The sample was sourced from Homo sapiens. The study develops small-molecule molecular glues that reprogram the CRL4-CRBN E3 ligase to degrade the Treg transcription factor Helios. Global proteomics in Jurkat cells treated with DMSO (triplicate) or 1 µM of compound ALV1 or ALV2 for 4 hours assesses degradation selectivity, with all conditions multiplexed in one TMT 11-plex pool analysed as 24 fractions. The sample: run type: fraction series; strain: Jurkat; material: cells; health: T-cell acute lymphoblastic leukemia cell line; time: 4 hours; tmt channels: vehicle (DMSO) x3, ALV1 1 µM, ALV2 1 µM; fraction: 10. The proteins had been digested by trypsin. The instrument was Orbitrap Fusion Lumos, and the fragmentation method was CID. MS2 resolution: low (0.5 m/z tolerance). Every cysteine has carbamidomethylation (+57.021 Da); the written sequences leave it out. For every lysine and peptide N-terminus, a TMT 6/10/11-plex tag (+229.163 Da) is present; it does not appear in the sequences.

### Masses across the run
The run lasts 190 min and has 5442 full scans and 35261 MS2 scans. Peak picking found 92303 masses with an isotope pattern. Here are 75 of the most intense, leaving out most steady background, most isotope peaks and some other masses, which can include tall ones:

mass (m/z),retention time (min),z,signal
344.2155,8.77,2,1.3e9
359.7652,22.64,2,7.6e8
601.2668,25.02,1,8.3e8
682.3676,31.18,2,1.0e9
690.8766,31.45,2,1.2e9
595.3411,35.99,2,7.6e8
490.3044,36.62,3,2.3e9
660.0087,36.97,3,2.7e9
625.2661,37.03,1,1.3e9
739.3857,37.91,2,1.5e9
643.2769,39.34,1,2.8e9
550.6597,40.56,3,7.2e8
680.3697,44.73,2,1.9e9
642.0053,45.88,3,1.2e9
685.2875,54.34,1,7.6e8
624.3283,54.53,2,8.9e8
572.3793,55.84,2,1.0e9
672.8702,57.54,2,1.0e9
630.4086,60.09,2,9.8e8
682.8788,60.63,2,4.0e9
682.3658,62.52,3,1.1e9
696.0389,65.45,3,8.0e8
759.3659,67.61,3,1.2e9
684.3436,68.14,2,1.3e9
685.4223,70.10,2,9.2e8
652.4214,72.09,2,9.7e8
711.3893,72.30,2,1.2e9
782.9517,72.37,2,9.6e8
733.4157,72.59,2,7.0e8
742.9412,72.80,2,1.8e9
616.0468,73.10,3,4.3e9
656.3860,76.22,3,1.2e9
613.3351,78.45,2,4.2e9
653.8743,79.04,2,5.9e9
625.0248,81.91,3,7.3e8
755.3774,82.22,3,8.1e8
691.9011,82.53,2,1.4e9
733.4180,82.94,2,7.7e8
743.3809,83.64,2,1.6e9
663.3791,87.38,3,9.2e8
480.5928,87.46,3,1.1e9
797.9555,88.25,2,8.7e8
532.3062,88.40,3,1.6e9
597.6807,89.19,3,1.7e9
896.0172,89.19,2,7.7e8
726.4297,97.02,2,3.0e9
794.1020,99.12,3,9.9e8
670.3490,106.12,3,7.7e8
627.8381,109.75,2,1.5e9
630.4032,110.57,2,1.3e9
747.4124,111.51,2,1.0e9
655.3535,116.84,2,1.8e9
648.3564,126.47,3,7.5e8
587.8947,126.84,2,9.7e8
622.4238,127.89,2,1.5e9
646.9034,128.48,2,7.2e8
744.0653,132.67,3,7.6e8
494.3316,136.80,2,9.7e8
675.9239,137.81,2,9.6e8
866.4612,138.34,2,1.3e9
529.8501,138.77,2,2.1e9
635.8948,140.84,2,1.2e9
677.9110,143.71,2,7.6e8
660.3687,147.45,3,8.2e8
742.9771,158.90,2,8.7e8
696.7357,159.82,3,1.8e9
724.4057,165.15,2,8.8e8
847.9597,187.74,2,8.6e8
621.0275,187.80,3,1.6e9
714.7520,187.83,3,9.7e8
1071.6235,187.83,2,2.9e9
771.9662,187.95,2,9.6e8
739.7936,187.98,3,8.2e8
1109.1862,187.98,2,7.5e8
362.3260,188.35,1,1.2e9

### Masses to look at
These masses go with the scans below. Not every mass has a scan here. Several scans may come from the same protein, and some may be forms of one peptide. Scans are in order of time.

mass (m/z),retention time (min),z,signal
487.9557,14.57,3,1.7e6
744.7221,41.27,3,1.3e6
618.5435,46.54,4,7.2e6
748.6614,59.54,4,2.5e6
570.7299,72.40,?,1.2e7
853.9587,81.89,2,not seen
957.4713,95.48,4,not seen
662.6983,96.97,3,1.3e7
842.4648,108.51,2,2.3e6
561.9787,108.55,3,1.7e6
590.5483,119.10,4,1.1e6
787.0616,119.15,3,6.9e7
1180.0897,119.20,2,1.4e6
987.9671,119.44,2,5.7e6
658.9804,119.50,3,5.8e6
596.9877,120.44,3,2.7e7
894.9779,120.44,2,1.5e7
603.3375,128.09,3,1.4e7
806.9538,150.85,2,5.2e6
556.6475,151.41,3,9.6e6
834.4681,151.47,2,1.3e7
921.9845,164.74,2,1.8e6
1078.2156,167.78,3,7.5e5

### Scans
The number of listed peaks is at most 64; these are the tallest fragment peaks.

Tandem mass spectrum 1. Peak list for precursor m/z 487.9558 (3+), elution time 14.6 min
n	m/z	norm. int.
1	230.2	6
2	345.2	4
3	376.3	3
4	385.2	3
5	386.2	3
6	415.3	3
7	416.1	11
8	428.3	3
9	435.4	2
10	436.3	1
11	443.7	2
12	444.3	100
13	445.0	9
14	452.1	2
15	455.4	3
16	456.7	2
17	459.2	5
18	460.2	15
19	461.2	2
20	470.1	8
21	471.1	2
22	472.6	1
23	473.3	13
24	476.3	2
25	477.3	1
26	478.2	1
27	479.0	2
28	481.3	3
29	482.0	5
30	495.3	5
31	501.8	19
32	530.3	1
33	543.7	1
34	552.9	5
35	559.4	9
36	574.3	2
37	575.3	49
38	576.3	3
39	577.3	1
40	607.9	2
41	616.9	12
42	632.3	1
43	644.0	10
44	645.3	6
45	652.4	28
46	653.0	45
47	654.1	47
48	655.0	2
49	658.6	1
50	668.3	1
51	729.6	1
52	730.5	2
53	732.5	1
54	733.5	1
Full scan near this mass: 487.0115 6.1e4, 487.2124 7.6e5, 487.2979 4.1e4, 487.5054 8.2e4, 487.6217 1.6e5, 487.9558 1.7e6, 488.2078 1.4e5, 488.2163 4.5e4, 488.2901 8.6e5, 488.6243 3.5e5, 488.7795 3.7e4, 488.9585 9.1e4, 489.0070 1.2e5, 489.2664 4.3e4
Candidate peptides:
  DDDGKPK - 99%
Protein: S phase cyclin A-associated protein in the endoplasmic reticulum (SCAPER, Q9BY12)
Fragment assignments: 444.3 is y4(2+), 575.3 is b3, 501.8 is y5(2+), 460.2 is b2, 473.3 is y2, 416.1 is y3(2+), 559.4 is y6(2+), 495.3 is b5(2+), 345.2 is b1, 576.3 is b3 13C, 455.4 is y2-H2O, 376.3 is y1, 461.2 is b2 13C

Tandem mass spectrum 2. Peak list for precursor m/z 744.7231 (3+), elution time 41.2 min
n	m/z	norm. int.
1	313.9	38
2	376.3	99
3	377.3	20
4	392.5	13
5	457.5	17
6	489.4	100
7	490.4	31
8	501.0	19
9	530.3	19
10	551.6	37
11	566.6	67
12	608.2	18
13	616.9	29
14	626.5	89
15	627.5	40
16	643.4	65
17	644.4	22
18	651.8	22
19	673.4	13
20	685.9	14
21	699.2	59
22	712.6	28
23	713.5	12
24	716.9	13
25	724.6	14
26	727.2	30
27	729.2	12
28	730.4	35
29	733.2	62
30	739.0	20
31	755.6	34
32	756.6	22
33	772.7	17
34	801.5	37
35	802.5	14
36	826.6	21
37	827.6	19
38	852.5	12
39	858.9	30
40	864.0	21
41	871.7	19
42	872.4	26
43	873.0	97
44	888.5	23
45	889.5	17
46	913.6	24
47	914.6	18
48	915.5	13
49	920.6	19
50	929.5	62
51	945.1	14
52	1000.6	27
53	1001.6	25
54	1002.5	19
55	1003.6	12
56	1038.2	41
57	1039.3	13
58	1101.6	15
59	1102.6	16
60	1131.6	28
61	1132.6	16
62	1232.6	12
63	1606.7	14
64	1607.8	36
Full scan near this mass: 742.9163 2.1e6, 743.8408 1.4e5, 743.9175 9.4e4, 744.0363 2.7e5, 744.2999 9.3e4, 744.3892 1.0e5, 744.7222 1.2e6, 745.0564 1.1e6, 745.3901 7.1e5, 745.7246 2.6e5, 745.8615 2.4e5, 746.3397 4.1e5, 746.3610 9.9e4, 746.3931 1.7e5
Candidate peptides:
  DNALSASNETSSAEHLK - 99%
Protein: Unconventional myosin-IXa (MYO9A, B2RTY4)
Fragment assignments: 489.4 is y2, 376.3 is y1, 626.5 is y3, 566.6 is b9(2+), 643.4 is b4, 627.5 is y3 13C, 313.9 is y3(2+), 801.5 is b6, 551.6 is y8(2+), 730.4 is b5, 755.6 is y4, 490.4 is y2 13C, 616.9 is b10(2+), 1131.6 is b9, 1000.6 is y7, 872.4 is b15(2+), 913.6 is y6, 888.5 is b7, 644.4 is b4 13C, 826.6 is y5, 739.0 is precursor-H2O(3+), 377.3 is y1 13C, 530.3 is b3, 501.0 is y7(2+), 889.5 is b7 13C, 457.5 is y6(2+), 1132.6 is b9 13C, 1101.6 is y8, 802.5 is b6 13C, 1606.7 is b14, 1232.6 is b10

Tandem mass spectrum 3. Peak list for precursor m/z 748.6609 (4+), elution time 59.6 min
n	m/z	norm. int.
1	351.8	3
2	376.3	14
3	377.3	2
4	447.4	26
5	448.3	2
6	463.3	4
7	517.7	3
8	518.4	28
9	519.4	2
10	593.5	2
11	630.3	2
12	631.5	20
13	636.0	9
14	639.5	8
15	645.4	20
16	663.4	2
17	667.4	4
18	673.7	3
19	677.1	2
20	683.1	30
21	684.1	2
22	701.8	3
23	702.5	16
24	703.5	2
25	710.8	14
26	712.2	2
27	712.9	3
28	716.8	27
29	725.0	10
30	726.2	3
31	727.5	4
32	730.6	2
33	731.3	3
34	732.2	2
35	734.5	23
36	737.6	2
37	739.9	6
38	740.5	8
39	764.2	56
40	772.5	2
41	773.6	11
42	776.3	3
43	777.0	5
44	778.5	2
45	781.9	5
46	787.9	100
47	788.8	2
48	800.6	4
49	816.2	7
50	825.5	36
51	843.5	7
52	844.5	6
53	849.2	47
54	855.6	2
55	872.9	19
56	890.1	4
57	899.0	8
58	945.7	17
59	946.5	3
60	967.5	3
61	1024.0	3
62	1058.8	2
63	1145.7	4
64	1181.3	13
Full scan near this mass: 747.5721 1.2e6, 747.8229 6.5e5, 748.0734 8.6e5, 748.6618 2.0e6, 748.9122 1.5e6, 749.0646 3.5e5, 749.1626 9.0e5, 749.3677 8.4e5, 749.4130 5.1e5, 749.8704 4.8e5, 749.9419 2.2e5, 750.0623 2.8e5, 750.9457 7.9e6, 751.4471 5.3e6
Candidate peptides:
  KDSGVASTEDSSSSHITAAAIAAK - 99%
Protein: Gephyrin (GPHN, Q9NQX3)
Fragment assignments: 787.9 is b20(3+), 764.2 is y22(3+) or b19(3+), 849.2 is b22(3+), 825.5 is b21(3+), 683.1 is y19(3+) or b16(3+), 518.4 is y3, 447.4 is y2, 631.5 is y4, 645.4 is b15(3+), 872.9 is b23(3+), 945.7 is y8 or b5, 702.5 is y5 or b2, 376.3 is y1, 1181.3 is b20(2+), 773.6 is y6, 725.0 is b10(2+), 740.5 is b18(3+), 899.0 is b14(2+), 967.5 is b15(2+), 1058.8 is y9, 519.4 is y3 13C, 855.6 is b13(2+), 448.3 is y2 13C, 377.3 is y1 13C

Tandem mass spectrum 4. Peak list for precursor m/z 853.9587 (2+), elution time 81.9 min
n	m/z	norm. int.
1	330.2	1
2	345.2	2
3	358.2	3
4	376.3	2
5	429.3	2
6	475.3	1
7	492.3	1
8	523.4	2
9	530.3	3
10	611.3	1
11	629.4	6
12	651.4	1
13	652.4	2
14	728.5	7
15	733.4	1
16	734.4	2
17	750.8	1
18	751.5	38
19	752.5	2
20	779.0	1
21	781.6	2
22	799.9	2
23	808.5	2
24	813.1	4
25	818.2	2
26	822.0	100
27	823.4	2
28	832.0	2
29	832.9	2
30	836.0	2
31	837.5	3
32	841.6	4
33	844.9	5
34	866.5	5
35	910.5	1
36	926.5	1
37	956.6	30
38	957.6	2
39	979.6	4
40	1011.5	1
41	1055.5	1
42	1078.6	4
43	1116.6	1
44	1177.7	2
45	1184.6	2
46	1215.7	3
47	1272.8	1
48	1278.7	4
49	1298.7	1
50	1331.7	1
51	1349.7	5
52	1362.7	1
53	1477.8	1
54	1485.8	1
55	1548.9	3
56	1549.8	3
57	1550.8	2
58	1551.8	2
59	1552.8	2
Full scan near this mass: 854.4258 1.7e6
Candidate peptides:
  QATVVLN(+0.98)CVGPYR - 99%
Protein: Saccharopine dehydrogenase-like oxidoreductase (SCCPDH, Q8NBX0)
Fragment assignments: 751.5 is y6, 956.6 is b7, 728.5 is b5, 629.4 is b4, 866.5 is y7, 1349.7 is y12, 844.9 is precursor-H2O(2+), 841.6 is b6, 1078.6 is y9, 1278.7 is y11, 979.6 is y8, 530.3 is b3, 1215.7 is b9, 358.2 is b1, 1177.7 is y10, 752.5 is y6 13C, 957.6 is b7 13C, 1272.8 is b10

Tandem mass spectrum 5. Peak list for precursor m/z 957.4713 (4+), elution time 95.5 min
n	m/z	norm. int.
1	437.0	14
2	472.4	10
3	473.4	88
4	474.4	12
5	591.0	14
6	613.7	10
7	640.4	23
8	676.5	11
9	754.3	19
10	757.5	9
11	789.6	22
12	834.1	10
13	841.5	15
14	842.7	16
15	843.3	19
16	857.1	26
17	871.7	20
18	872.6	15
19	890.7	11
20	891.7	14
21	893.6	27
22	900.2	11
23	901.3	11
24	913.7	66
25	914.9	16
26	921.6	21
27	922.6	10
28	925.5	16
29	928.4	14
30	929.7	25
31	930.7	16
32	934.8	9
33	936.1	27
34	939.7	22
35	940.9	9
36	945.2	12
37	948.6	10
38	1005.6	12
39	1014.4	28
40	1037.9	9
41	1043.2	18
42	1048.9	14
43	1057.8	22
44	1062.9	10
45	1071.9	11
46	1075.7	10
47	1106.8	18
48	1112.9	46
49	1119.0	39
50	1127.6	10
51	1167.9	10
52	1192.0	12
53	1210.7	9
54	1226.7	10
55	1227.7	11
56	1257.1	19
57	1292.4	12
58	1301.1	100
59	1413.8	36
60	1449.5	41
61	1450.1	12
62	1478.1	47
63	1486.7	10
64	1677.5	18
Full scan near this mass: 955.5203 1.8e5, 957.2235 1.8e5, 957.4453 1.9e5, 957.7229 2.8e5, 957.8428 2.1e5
Candidate peptides:
  HLDM(+15.99)VLPEVASSCGPSTSPSNTSPEAGPSSQPK isolated at M+1 - 15%
  HLDM(+15.99)VLPEVASSCGPSTSPSN(+0.98)TSPEAGPSSQPK - 15%
The extra dalton could be deamidation or an isotope peak.
Protein: Inositol hexakisphosphate kinase 1 (IP6K1, Q92551), if the peptide is right
Fragment assignments (top candidate): 1301.1 is b23(2+), 473.4 is y2, 1478.1 is b27(2+), 1449.5 is b26(2+), 1413.8 is b25(2+), 1014.4 is b17(2+), 857.1 is y15(2+), 929.7 is y7, 640.4 is b9(2+), 1057.8 is b18(2+), 871.7 is b14(2+), 1257.1 is b22(2+), 1677.5 is b31(2+), 1043.2 is y19(2+), 930.7 is y7 13C, 841.5 is b5, 437.0 is y6(2+), 591.0 is b8(2+), 474.4 is y2 13C, 1071.9 is y20(2+), 1226.7 is y10, 757.5 is y5-H2O

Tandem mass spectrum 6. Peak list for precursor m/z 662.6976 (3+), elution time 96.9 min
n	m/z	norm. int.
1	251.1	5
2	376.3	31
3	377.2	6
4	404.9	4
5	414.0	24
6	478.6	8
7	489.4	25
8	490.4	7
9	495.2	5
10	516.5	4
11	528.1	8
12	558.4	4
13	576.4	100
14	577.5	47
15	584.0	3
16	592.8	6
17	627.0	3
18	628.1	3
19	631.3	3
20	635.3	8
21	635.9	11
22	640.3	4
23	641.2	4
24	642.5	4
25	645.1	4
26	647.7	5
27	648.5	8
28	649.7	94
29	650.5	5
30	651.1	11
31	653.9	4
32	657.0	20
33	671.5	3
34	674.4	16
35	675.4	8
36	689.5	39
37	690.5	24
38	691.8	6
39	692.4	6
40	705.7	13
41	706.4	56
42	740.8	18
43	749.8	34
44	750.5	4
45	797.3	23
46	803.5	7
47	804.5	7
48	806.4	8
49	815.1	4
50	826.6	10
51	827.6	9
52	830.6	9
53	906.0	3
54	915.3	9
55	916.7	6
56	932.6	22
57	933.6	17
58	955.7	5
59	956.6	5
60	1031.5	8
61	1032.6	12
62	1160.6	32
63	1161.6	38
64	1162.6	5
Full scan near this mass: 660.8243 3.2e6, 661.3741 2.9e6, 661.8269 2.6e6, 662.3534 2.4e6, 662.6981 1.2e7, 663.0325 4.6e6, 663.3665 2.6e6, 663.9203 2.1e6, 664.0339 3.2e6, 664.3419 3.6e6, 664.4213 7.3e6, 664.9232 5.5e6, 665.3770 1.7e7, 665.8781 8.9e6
Candidate peptides:
  ELSDEEVEHLSLK - 99%
Protein: S phase cyclin A-associated protein in the endoplasmic reticulum (SCAPER, Q9BY12)
Fragment assignments: 576.4 is y3, 649.7 is b9(2+), 577.5 is y3 13C, 689.5 is y4, 749.8 is b11(2+), 1160.6 is b8, 376.3 is y1, 489.4 is y2, 414.0 is y5(2+), 932.6 is b6, 933.6 is b6 13C, 674.4 is b4, 826.6 is y5, 1031.5 is b7, 478.6 is y6(2+), 528.1 is y7(2+), 675.4 is b4 13C, 803.5 is b5, 490.4 is y2 13C, 377.2 is y1 13C, 955.7 is y6, 558.4 is y3-H2O, 516.5 is b7(2+), 671.5 is y4-H2O

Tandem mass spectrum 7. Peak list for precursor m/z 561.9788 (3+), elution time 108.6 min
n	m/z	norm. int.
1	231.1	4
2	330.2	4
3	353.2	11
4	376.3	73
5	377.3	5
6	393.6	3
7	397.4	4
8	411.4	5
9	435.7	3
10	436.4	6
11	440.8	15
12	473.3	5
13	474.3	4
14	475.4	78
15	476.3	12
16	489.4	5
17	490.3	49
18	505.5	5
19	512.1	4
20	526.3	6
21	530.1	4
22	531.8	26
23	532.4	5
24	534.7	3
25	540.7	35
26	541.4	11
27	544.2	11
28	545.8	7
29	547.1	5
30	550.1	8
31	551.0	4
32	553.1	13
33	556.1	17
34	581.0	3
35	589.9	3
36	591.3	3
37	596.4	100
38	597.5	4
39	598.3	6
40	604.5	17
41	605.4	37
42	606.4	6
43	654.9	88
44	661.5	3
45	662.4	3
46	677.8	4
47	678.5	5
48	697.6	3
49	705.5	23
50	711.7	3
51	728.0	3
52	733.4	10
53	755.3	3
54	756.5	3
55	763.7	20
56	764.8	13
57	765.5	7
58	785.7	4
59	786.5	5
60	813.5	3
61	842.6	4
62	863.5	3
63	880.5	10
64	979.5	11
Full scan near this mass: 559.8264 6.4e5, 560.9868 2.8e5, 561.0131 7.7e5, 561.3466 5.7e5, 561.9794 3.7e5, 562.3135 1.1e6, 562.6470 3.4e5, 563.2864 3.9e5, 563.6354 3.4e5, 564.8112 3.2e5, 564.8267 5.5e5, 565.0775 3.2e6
Candidate peptides:
  M(+15.99)PCVFVTEVK - 99%
Protein: RNA ligase 1 (RLIG1, Q8N999)
Fragment assignments: 596.4 is b8-H2O(2+), 475.4 is y2, 376.3 is y1, 490.3 is b6(2+), 605.4 is b8(2+), 540.7 is b7(2+), 531.8 is b7-H2O(2+), 705.5 is y4, 604.5 is y3, 556.1 is precursor-H2O(3+), 440.8 is b5(2+), 979.5 is b6, 353.2 is y4(2+), 880.5 is b5, 733.4 is b4

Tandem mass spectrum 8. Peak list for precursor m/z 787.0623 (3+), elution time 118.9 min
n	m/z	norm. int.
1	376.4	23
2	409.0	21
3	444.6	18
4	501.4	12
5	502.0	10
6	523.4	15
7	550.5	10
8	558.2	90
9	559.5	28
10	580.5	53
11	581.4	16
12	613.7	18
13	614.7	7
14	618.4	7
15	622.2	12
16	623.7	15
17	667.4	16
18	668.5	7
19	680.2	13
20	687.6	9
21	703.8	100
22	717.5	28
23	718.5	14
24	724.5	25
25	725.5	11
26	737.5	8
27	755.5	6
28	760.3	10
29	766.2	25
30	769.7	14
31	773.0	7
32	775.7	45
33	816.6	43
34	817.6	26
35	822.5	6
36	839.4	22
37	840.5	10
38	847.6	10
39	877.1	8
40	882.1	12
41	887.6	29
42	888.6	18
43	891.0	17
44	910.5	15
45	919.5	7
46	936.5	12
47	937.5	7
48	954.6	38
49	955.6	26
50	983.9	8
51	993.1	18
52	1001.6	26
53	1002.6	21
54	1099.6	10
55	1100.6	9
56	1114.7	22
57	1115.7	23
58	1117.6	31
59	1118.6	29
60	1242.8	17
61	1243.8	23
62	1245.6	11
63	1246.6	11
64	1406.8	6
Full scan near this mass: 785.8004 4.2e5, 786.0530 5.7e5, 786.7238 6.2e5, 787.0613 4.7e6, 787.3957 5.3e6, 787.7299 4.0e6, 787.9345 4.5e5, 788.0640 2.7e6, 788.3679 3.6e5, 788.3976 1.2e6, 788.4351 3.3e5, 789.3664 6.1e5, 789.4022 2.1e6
Candidate peptides:
  MQEVVANLQYDDGSGM(+15.99)K - 99%
Protein: DNA damage-binding protein 1 (DDB1, Q16531)
Fragment assignments: 703.8 is b10(2+), 558.2 is b8(2+), 580.5 is y3, 816.6 is b5, 954.6 is y7, 1117.6 is y8, 887.6 is b6, 559.5 is y8(2+), 717.5 is b4, 817.6 is b5 13C, 955.6 is y7 13C, 1001.6 is b7, 724.5 is y5, 376.4 is y1, 839.4 is y6, 1114.7 is b8, 888.6 is b6 13C, 1242.8 is b9, 667.4 is y4, 581.4 is y3 13C, 623.7 is y9(2+), 523.4 is y2, 718.5 is b4 13C, 680.2 is y10(2+), 622.2 is b9(2+), 1245.6 is y9, 1246.6 is y9 13C, 725.5 is y5 13C, 840.5 is y6 13C, 1099.6 is y8-H2O, 550.5 is y8-H2O(2+), 1100.6 is y8-H2O 13C, 668.5 is y4 13C, 618.4 is b3

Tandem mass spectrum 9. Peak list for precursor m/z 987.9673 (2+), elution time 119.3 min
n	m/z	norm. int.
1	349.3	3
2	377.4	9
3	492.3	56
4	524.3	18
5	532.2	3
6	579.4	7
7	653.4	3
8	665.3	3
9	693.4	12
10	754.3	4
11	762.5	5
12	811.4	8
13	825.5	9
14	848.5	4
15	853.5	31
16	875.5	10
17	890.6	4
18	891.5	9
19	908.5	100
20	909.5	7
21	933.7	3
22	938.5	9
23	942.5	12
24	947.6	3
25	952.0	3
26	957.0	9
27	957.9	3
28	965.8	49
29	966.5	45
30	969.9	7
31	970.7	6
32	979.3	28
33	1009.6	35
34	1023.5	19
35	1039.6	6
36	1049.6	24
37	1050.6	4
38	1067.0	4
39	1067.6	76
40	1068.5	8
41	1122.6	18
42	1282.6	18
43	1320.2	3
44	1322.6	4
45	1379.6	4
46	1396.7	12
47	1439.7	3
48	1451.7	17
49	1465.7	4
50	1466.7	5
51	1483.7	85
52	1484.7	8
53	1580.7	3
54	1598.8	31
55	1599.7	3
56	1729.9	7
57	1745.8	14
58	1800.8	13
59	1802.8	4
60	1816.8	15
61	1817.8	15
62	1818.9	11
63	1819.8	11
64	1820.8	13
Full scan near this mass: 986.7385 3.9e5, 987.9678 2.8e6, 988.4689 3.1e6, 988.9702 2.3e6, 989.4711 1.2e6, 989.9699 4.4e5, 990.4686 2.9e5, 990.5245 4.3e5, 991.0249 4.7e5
Candidate peptides:
  FDSNCITPGTEFMAR - 99%
Protein: 5'-3' exoribonuclease 1 (XRN1, Q8IZH2)
Fragment assignments: 908.5 is y8, 1483.7 is y13, 1067.6 is b7, 492.3 is b2, 966.5 is b6, 1009.6 is y9, 1598.8 is y14, 853.5 is b5, 979.3 is precursor-H2O(2+), 1049.6 is b7-H2O, 524.3 is y4, 1282.6 is y11, 1122.6 is y10, 1451.7 is b11, 1800.8 is b14, 693.4 is b4, 1396.7 is y12, 825.5 is a5, 938.5 is a6, 891.5 is y8-NH3, 377.4 is b1 or y3, 811.4 is y7, 1484.7 is y13 13C, 1068.5 is b7 13C, 1729.9 is b13, 909.5 is y8 13C, 579.4 is b3, 1039.6 is a7, 1466.7 is y13-NH3, 754.3 is y6, 1322.6 is b10, 1465.7 is y13-H2O, 1379.6 is y12-NH3, 890.6 is y8-H2O, 1599.7 is y14 13C, 665.3 is a4, 653.4 is y5, 349.3 is a1

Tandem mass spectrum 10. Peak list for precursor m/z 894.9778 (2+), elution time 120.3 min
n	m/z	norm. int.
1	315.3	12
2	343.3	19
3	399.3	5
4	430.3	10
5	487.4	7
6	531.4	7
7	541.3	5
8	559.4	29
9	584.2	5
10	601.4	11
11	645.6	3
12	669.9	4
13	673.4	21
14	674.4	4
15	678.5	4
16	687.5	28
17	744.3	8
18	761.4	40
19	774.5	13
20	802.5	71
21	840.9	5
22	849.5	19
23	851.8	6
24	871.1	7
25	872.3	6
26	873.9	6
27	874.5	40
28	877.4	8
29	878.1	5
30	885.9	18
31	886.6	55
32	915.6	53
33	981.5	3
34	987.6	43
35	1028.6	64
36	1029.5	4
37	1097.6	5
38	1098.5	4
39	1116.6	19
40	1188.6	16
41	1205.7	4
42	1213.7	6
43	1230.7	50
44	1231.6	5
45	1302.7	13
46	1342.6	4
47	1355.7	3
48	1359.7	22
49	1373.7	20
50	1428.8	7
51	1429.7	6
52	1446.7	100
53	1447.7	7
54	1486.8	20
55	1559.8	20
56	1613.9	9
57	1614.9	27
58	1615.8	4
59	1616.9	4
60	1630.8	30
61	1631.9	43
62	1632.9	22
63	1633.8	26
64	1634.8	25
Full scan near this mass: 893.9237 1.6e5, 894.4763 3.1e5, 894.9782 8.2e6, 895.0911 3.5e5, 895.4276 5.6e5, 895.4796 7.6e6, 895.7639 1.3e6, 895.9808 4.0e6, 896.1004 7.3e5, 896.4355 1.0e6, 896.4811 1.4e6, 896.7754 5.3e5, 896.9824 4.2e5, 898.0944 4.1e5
Candidate peptides:
  LSENEIICNALQR - 99%
Protein: Calcium-binding and coiled-coil domain-containing protein 2 (CALCOCO2, Q13137)
Fragment assignments: 1446.7 is y12, 802.5 is b5, 1028.6 is b7, 915.6 is b6, 1230.7 is y10, 987.6 is y8, 761.4 is y6, 874.5 is y7, 559.4 is b3, 1614.9 is b12, 1359.7 is y11, 673.4 is b4, 1486.8 is b11, 1373.7 is b10, 343.3 is b1, 1116.6 is y9, 885.9 is precursor-H2O(2+), 1188.6 is b8, 1302.7 is b9, 774.5 is a5, 315.3 is a1, 601.4 is y5, 430.3 is b2, 1447.7 is y12 13C, 531.4 is a3, 1428.8 is y12-H2O, 487.4 is y4, 1213.7 is y10-NH3, 1231.6 is y10 13C, 541.3 is b3-H2O, 399.3 is y3-NH3, 1029.5 is b7 13C, 674.4 is b4 13C, 1342.6 is y11-NH3, 1615.8 is b12 13C, 645.6 is a4, 1355.7 is b10-H2O

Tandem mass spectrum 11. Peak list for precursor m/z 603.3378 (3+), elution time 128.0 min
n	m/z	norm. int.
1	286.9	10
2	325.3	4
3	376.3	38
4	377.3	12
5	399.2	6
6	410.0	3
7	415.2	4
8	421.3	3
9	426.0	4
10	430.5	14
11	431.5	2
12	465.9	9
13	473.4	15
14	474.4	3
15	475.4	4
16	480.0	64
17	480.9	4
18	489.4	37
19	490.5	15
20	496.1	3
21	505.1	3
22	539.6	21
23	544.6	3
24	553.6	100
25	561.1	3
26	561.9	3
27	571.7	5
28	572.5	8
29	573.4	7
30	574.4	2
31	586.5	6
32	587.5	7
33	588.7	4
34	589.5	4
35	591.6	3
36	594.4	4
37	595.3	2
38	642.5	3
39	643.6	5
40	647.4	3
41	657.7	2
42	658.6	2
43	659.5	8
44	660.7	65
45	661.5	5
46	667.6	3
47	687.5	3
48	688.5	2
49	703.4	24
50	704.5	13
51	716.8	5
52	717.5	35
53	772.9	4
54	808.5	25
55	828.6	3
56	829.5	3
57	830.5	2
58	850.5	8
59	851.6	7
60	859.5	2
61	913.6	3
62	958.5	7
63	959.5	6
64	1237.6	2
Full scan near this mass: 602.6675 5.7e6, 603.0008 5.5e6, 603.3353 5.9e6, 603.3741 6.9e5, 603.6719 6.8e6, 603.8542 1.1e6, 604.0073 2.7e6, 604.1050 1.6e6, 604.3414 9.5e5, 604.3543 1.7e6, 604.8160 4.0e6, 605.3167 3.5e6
Candidate peptides:
  EHFSEVFVDLK - 99%
Protein: 5'-3' exoribonuclease 1 (XRN1, Q8IZH2)
Fragment assignments: 553.6 is b7(2+), 660.7 is b9(2+), 480.0 is b6(2+), 376.3 is y1, 489.4 is y2, 703.4 is y4, 539.6 is y7(2+), 490.5 is y2 13C, 430.5 is b5(2+), 704.5 is y4 13C, 377.3 is y1 13C, 850.5 is y5, 958.5 is b6, 426.0 is y5(2+), 475.4 is y6(2+), 859.5 is b5

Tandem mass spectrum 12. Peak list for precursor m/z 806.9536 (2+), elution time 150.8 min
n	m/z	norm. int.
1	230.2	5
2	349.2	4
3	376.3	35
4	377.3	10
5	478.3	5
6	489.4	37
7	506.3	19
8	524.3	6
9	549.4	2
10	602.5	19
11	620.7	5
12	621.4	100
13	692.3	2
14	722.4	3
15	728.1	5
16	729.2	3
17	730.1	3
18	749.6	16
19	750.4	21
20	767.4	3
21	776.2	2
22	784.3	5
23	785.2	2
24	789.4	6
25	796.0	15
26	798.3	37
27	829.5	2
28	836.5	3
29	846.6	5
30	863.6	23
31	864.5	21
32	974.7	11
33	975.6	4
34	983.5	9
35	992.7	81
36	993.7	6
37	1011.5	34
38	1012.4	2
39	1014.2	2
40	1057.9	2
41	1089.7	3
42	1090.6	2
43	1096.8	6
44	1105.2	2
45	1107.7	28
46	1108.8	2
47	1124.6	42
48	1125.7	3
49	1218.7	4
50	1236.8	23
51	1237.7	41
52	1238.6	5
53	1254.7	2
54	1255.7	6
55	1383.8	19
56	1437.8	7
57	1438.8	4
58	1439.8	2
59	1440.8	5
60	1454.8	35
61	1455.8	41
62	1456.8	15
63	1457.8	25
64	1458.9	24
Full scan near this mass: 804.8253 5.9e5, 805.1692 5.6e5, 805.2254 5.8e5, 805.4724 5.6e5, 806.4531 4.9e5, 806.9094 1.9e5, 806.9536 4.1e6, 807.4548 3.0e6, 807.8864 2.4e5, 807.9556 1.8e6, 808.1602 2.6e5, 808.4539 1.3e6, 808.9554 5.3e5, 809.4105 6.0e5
Candidate peptides:
  FEDENFILK - 99%
Protein: Peptidyl-prolyl cis-trans isomerase A (PPIA, P62937)
Fragment assignments: 621.4 is b3, 992.7 is y6, 1124.6 is b7, 1237.7 is b8, 489.4 is y2, 798.3 is precursor-H2O(2+), 376.3 is y1, 1011.5 is b6, 1107.7 is y7, 863.6 is y5, 1236.8 is y8, 864.5 is b5, 750.4 is b4, 602.5 is y3, 506.3 is b2, 749.6 is y4, 974.7 is y6-H2O, 377.3 is b1, 983.5 is a6, 993.7 is y6 13C, 478.3 is a2, 1238.6 is b8 13C, 846.6 is y5-NH3, 349.2 is a1, 1218.7 is y8-H2O, 722.4 is a4, 1089.7 is y7-H2O, 836.5 is a5, 1125.7 is b7 13C, 1012.4 is b6 13C, 1108.8 is y7 13C

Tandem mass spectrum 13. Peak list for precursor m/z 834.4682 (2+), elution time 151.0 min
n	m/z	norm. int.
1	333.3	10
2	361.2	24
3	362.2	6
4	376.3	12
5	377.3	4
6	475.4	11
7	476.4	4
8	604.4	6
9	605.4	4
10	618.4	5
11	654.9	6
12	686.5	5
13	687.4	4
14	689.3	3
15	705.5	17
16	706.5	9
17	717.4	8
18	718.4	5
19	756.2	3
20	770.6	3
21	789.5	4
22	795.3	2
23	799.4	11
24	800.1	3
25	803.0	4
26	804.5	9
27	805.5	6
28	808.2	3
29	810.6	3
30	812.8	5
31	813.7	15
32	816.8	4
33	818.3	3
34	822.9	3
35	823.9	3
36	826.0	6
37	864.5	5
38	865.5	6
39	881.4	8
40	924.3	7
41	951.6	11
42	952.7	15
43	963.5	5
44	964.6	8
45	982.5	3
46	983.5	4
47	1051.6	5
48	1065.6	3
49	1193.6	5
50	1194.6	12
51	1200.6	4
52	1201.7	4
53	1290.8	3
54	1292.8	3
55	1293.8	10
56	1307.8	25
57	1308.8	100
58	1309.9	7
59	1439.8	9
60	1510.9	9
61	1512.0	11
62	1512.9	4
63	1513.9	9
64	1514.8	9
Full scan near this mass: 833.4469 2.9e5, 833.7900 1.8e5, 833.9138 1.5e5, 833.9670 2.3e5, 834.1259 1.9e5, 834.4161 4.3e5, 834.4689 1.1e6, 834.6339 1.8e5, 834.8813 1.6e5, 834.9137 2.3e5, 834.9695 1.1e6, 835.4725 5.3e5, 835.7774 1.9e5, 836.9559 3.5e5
Compared with scan 7, this peptide measures about 15.99 Da lighter. Shared peaks include that scan's y1, y2, y3 and y4. Moved by the same mass: that scan's b4 to 717.4, b5 to 864.5, b6 to 963.5.
Candidate peptides:
  MPCVFVTEVK - 99%
Protein: RNA ligase 1 (RLIG1, Q8N999)
Fragment assignments: 1307.8 is y9, 361.2 is b1, 705.5 is y4, 376.3 is y1, 951.6 is y6, 475.4 is y2, 333.3 is a1, 706.5 is y4 13C, 804.5 is y5, 717.4 is b4, 362.2 is b1 13C, 604.4 is y3, 864.5 is b5, 718.4 is b4 13C, 963.5 is b6, 618.4 is b3, 377.3 is y1 13C, 689.3 is a4, 1292.8 is b9

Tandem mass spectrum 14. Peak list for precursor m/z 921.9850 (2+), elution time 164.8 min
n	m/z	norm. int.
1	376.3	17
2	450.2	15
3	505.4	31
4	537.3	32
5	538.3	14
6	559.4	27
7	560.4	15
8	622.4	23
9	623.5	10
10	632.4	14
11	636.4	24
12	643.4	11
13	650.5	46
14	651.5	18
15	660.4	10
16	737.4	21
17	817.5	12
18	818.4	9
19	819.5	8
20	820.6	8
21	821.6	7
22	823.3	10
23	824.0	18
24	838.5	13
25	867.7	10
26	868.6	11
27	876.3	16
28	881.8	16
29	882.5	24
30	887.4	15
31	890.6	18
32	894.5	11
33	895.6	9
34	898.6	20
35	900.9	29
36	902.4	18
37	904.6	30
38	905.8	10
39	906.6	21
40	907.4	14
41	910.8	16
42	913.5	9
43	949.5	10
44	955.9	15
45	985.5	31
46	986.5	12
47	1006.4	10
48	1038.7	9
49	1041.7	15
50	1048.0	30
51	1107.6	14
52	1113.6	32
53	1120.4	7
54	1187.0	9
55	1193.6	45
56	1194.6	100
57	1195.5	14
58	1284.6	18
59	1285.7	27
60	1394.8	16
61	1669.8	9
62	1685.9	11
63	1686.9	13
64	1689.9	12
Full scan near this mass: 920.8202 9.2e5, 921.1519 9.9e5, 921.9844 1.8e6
Candidate peptides:
  GYSIPFMGSDVSVVR - 90%
Protein: Saccharopine dehydrogenase-like oxidoreductase (SCCPDH, Q8NBX0)
Fragment assignments: 650.5 is b4, 1193.6 is y11, 537.3 is b3, 559.4 is y5, 622.4 is a4, 1284.6 is b10, 651.5 is b4 13C, 450.2 is b2, 632.4 is b4-H2O, 538.3 is b3 13C, 894.5 is b6, 949.5 is y9

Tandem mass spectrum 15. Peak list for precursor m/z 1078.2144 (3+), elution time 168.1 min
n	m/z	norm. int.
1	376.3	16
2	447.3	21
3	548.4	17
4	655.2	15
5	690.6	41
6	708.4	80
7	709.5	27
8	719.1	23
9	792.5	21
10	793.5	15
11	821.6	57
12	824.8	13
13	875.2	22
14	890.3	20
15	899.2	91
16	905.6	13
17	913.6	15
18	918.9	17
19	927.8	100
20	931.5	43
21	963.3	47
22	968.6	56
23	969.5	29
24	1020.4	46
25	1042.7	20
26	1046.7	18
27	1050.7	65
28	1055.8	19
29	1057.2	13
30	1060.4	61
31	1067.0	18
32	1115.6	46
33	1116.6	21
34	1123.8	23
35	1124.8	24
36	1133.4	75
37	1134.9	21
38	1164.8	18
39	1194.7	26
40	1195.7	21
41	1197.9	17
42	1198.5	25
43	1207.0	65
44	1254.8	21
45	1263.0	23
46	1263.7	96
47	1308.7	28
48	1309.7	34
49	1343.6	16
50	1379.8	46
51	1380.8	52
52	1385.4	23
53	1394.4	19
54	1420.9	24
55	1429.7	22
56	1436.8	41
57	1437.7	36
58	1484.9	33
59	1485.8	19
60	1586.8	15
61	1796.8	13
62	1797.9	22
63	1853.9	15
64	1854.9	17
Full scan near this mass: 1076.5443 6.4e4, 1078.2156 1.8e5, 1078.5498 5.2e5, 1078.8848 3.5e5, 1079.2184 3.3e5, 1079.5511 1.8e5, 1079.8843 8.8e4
Candidate peptides:
  HTGPGILSMANAGPNTN(-17.03)GSQFFICTAK - 50%
  HTGPGILSMANAGPNTNGSQ(-17.03)FFICTAK - 25%
Localization is not certain.
Protein: Peptidyl-prolyl cis-trans isomerase A (PPIA, P62937), if the peptide is right
Fragment assignments (top candidate): 927.8 is y15(2+), 899.2 is y14(2+), 708.4 is y4, 1133.4 is b21(2+), 1207.0 is b22(2+), 1050.7 is b20-H2O(2+), 821.6 is y5, 968.6 is y6, 963.3 is y16(2+), 1379.8 is b12, 1115.6 is y7, 1020.4 is y17(2+), 1436.8 is b13, 690.6 is b12(2+), 1437.7 is b13 13C, 1484.9 is y11, 969.5 is y6 13C, 1308.7 is b11, 709.5 is y4 13C, 1194.7 is b10, 719.1 is b13(2+), 1263.0 is b23(2+), 1123.8 is b9, 875.2 is b16(2+), 792.5 is b6, 447.3 is y2, 1116.6 is y7 13C, 1195.7 is b10 13C, 1485.8 is y11 13C, 1055.8 is y18(2+), 1046.7 is y18-H2O(2+), 1164.8 is y20(2+), 548.4 is y3, 1854.9 is y15 13C, 376.3 is y1, 1343.6 is b24(2+), 655.2 is b11(2+), 1853.9 is y15, 1796.8 is y14, 824.8 is b15(2+), 905.6 is b7

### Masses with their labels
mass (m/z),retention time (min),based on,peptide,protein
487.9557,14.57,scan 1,DDDGKPK,SCAPER
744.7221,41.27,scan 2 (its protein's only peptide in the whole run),DNALSASNETSSAEHLK,MYO9A (rests on one peptide)
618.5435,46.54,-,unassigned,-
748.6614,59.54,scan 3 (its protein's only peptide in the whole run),KDSGVASTEDSSSSHITAAAIAAK,GPHN (rests on one peptide)
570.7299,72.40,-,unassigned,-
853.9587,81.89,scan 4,QATVVLN(+0.98)CVGPYR,SCCPDH
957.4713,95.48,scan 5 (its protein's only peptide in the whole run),HLDM(+15.99)VLPEVASSCGPSTSPSNTSPEAGPSSQPK isolated at M+1 (only a guess),"IP6K1, if the peptide is right (rests on one peptide)"
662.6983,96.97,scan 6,ELSDEEVEHLSLK,SCAPER
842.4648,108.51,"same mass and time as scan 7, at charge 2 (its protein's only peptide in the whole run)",M(+15.99)PCVFVTEVK,RLIG1 (rests on one peptide)
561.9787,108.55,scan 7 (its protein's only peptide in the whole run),M(+15.99)PCVFVTEVK,RLIG1 (rests on one peptide)
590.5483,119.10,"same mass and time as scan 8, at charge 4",MQEVVANLQYDDGSGM(+15.99)K,DDB1
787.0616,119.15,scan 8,MQEVVANLQYDDGSGM(+15.99)K,DDB1
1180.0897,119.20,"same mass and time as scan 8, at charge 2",MQEVVANLQYDDGSGM(+15.99)K,DDB1
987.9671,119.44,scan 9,FDSNCITPGTEFMAR,XRN1
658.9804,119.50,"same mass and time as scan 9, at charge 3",FDSNCITPGTEFMAR,XRN1
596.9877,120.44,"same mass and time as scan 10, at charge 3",LSENEIICNALQR,CALCOCO2
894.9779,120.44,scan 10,LSENEIICNALQR,CALCOCO2
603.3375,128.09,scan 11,EHFSEVFVDLK,XRN1
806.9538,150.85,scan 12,FEDENFILK,PPIA
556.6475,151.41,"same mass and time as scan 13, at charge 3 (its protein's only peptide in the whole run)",MPCVFVTEVK,RLIG1 (rests on one peptide)
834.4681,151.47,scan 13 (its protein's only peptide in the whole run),MPCVFVTEVK,RLIG1 (rests on one peptide)
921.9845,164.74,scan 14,GYSIPFMGSDVSVVR,SCCPDH
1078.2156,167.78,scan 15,HTGPGILSMANAGPNTN(-17.03)GSQFFICTAK (only a guess),"PPIA, if the peptide is right"

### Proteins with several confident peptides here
- Scans 1 and 6: 2 peptides of S phase cyclin A-associated protein in the endoplasmic reticulum (SCAPER, Q9BY12). These scans cover residues 39-45 and 830-842 of its 1400 residues.
- Scans 4 and 14: 2 peptides of Saccharopine dehydrogenase-like oxidoreductase (SCCPDH, Q8NBX0). These scans cover residues 91-103 and 243-257 of its 429 residues.
- Scans 9 and 11: 2 peptides of 5'-3' exoribonuclease 1 (XRN1, Q8IZH2). These scans cover residues 128-142 and 349-359 of its 1706 residues.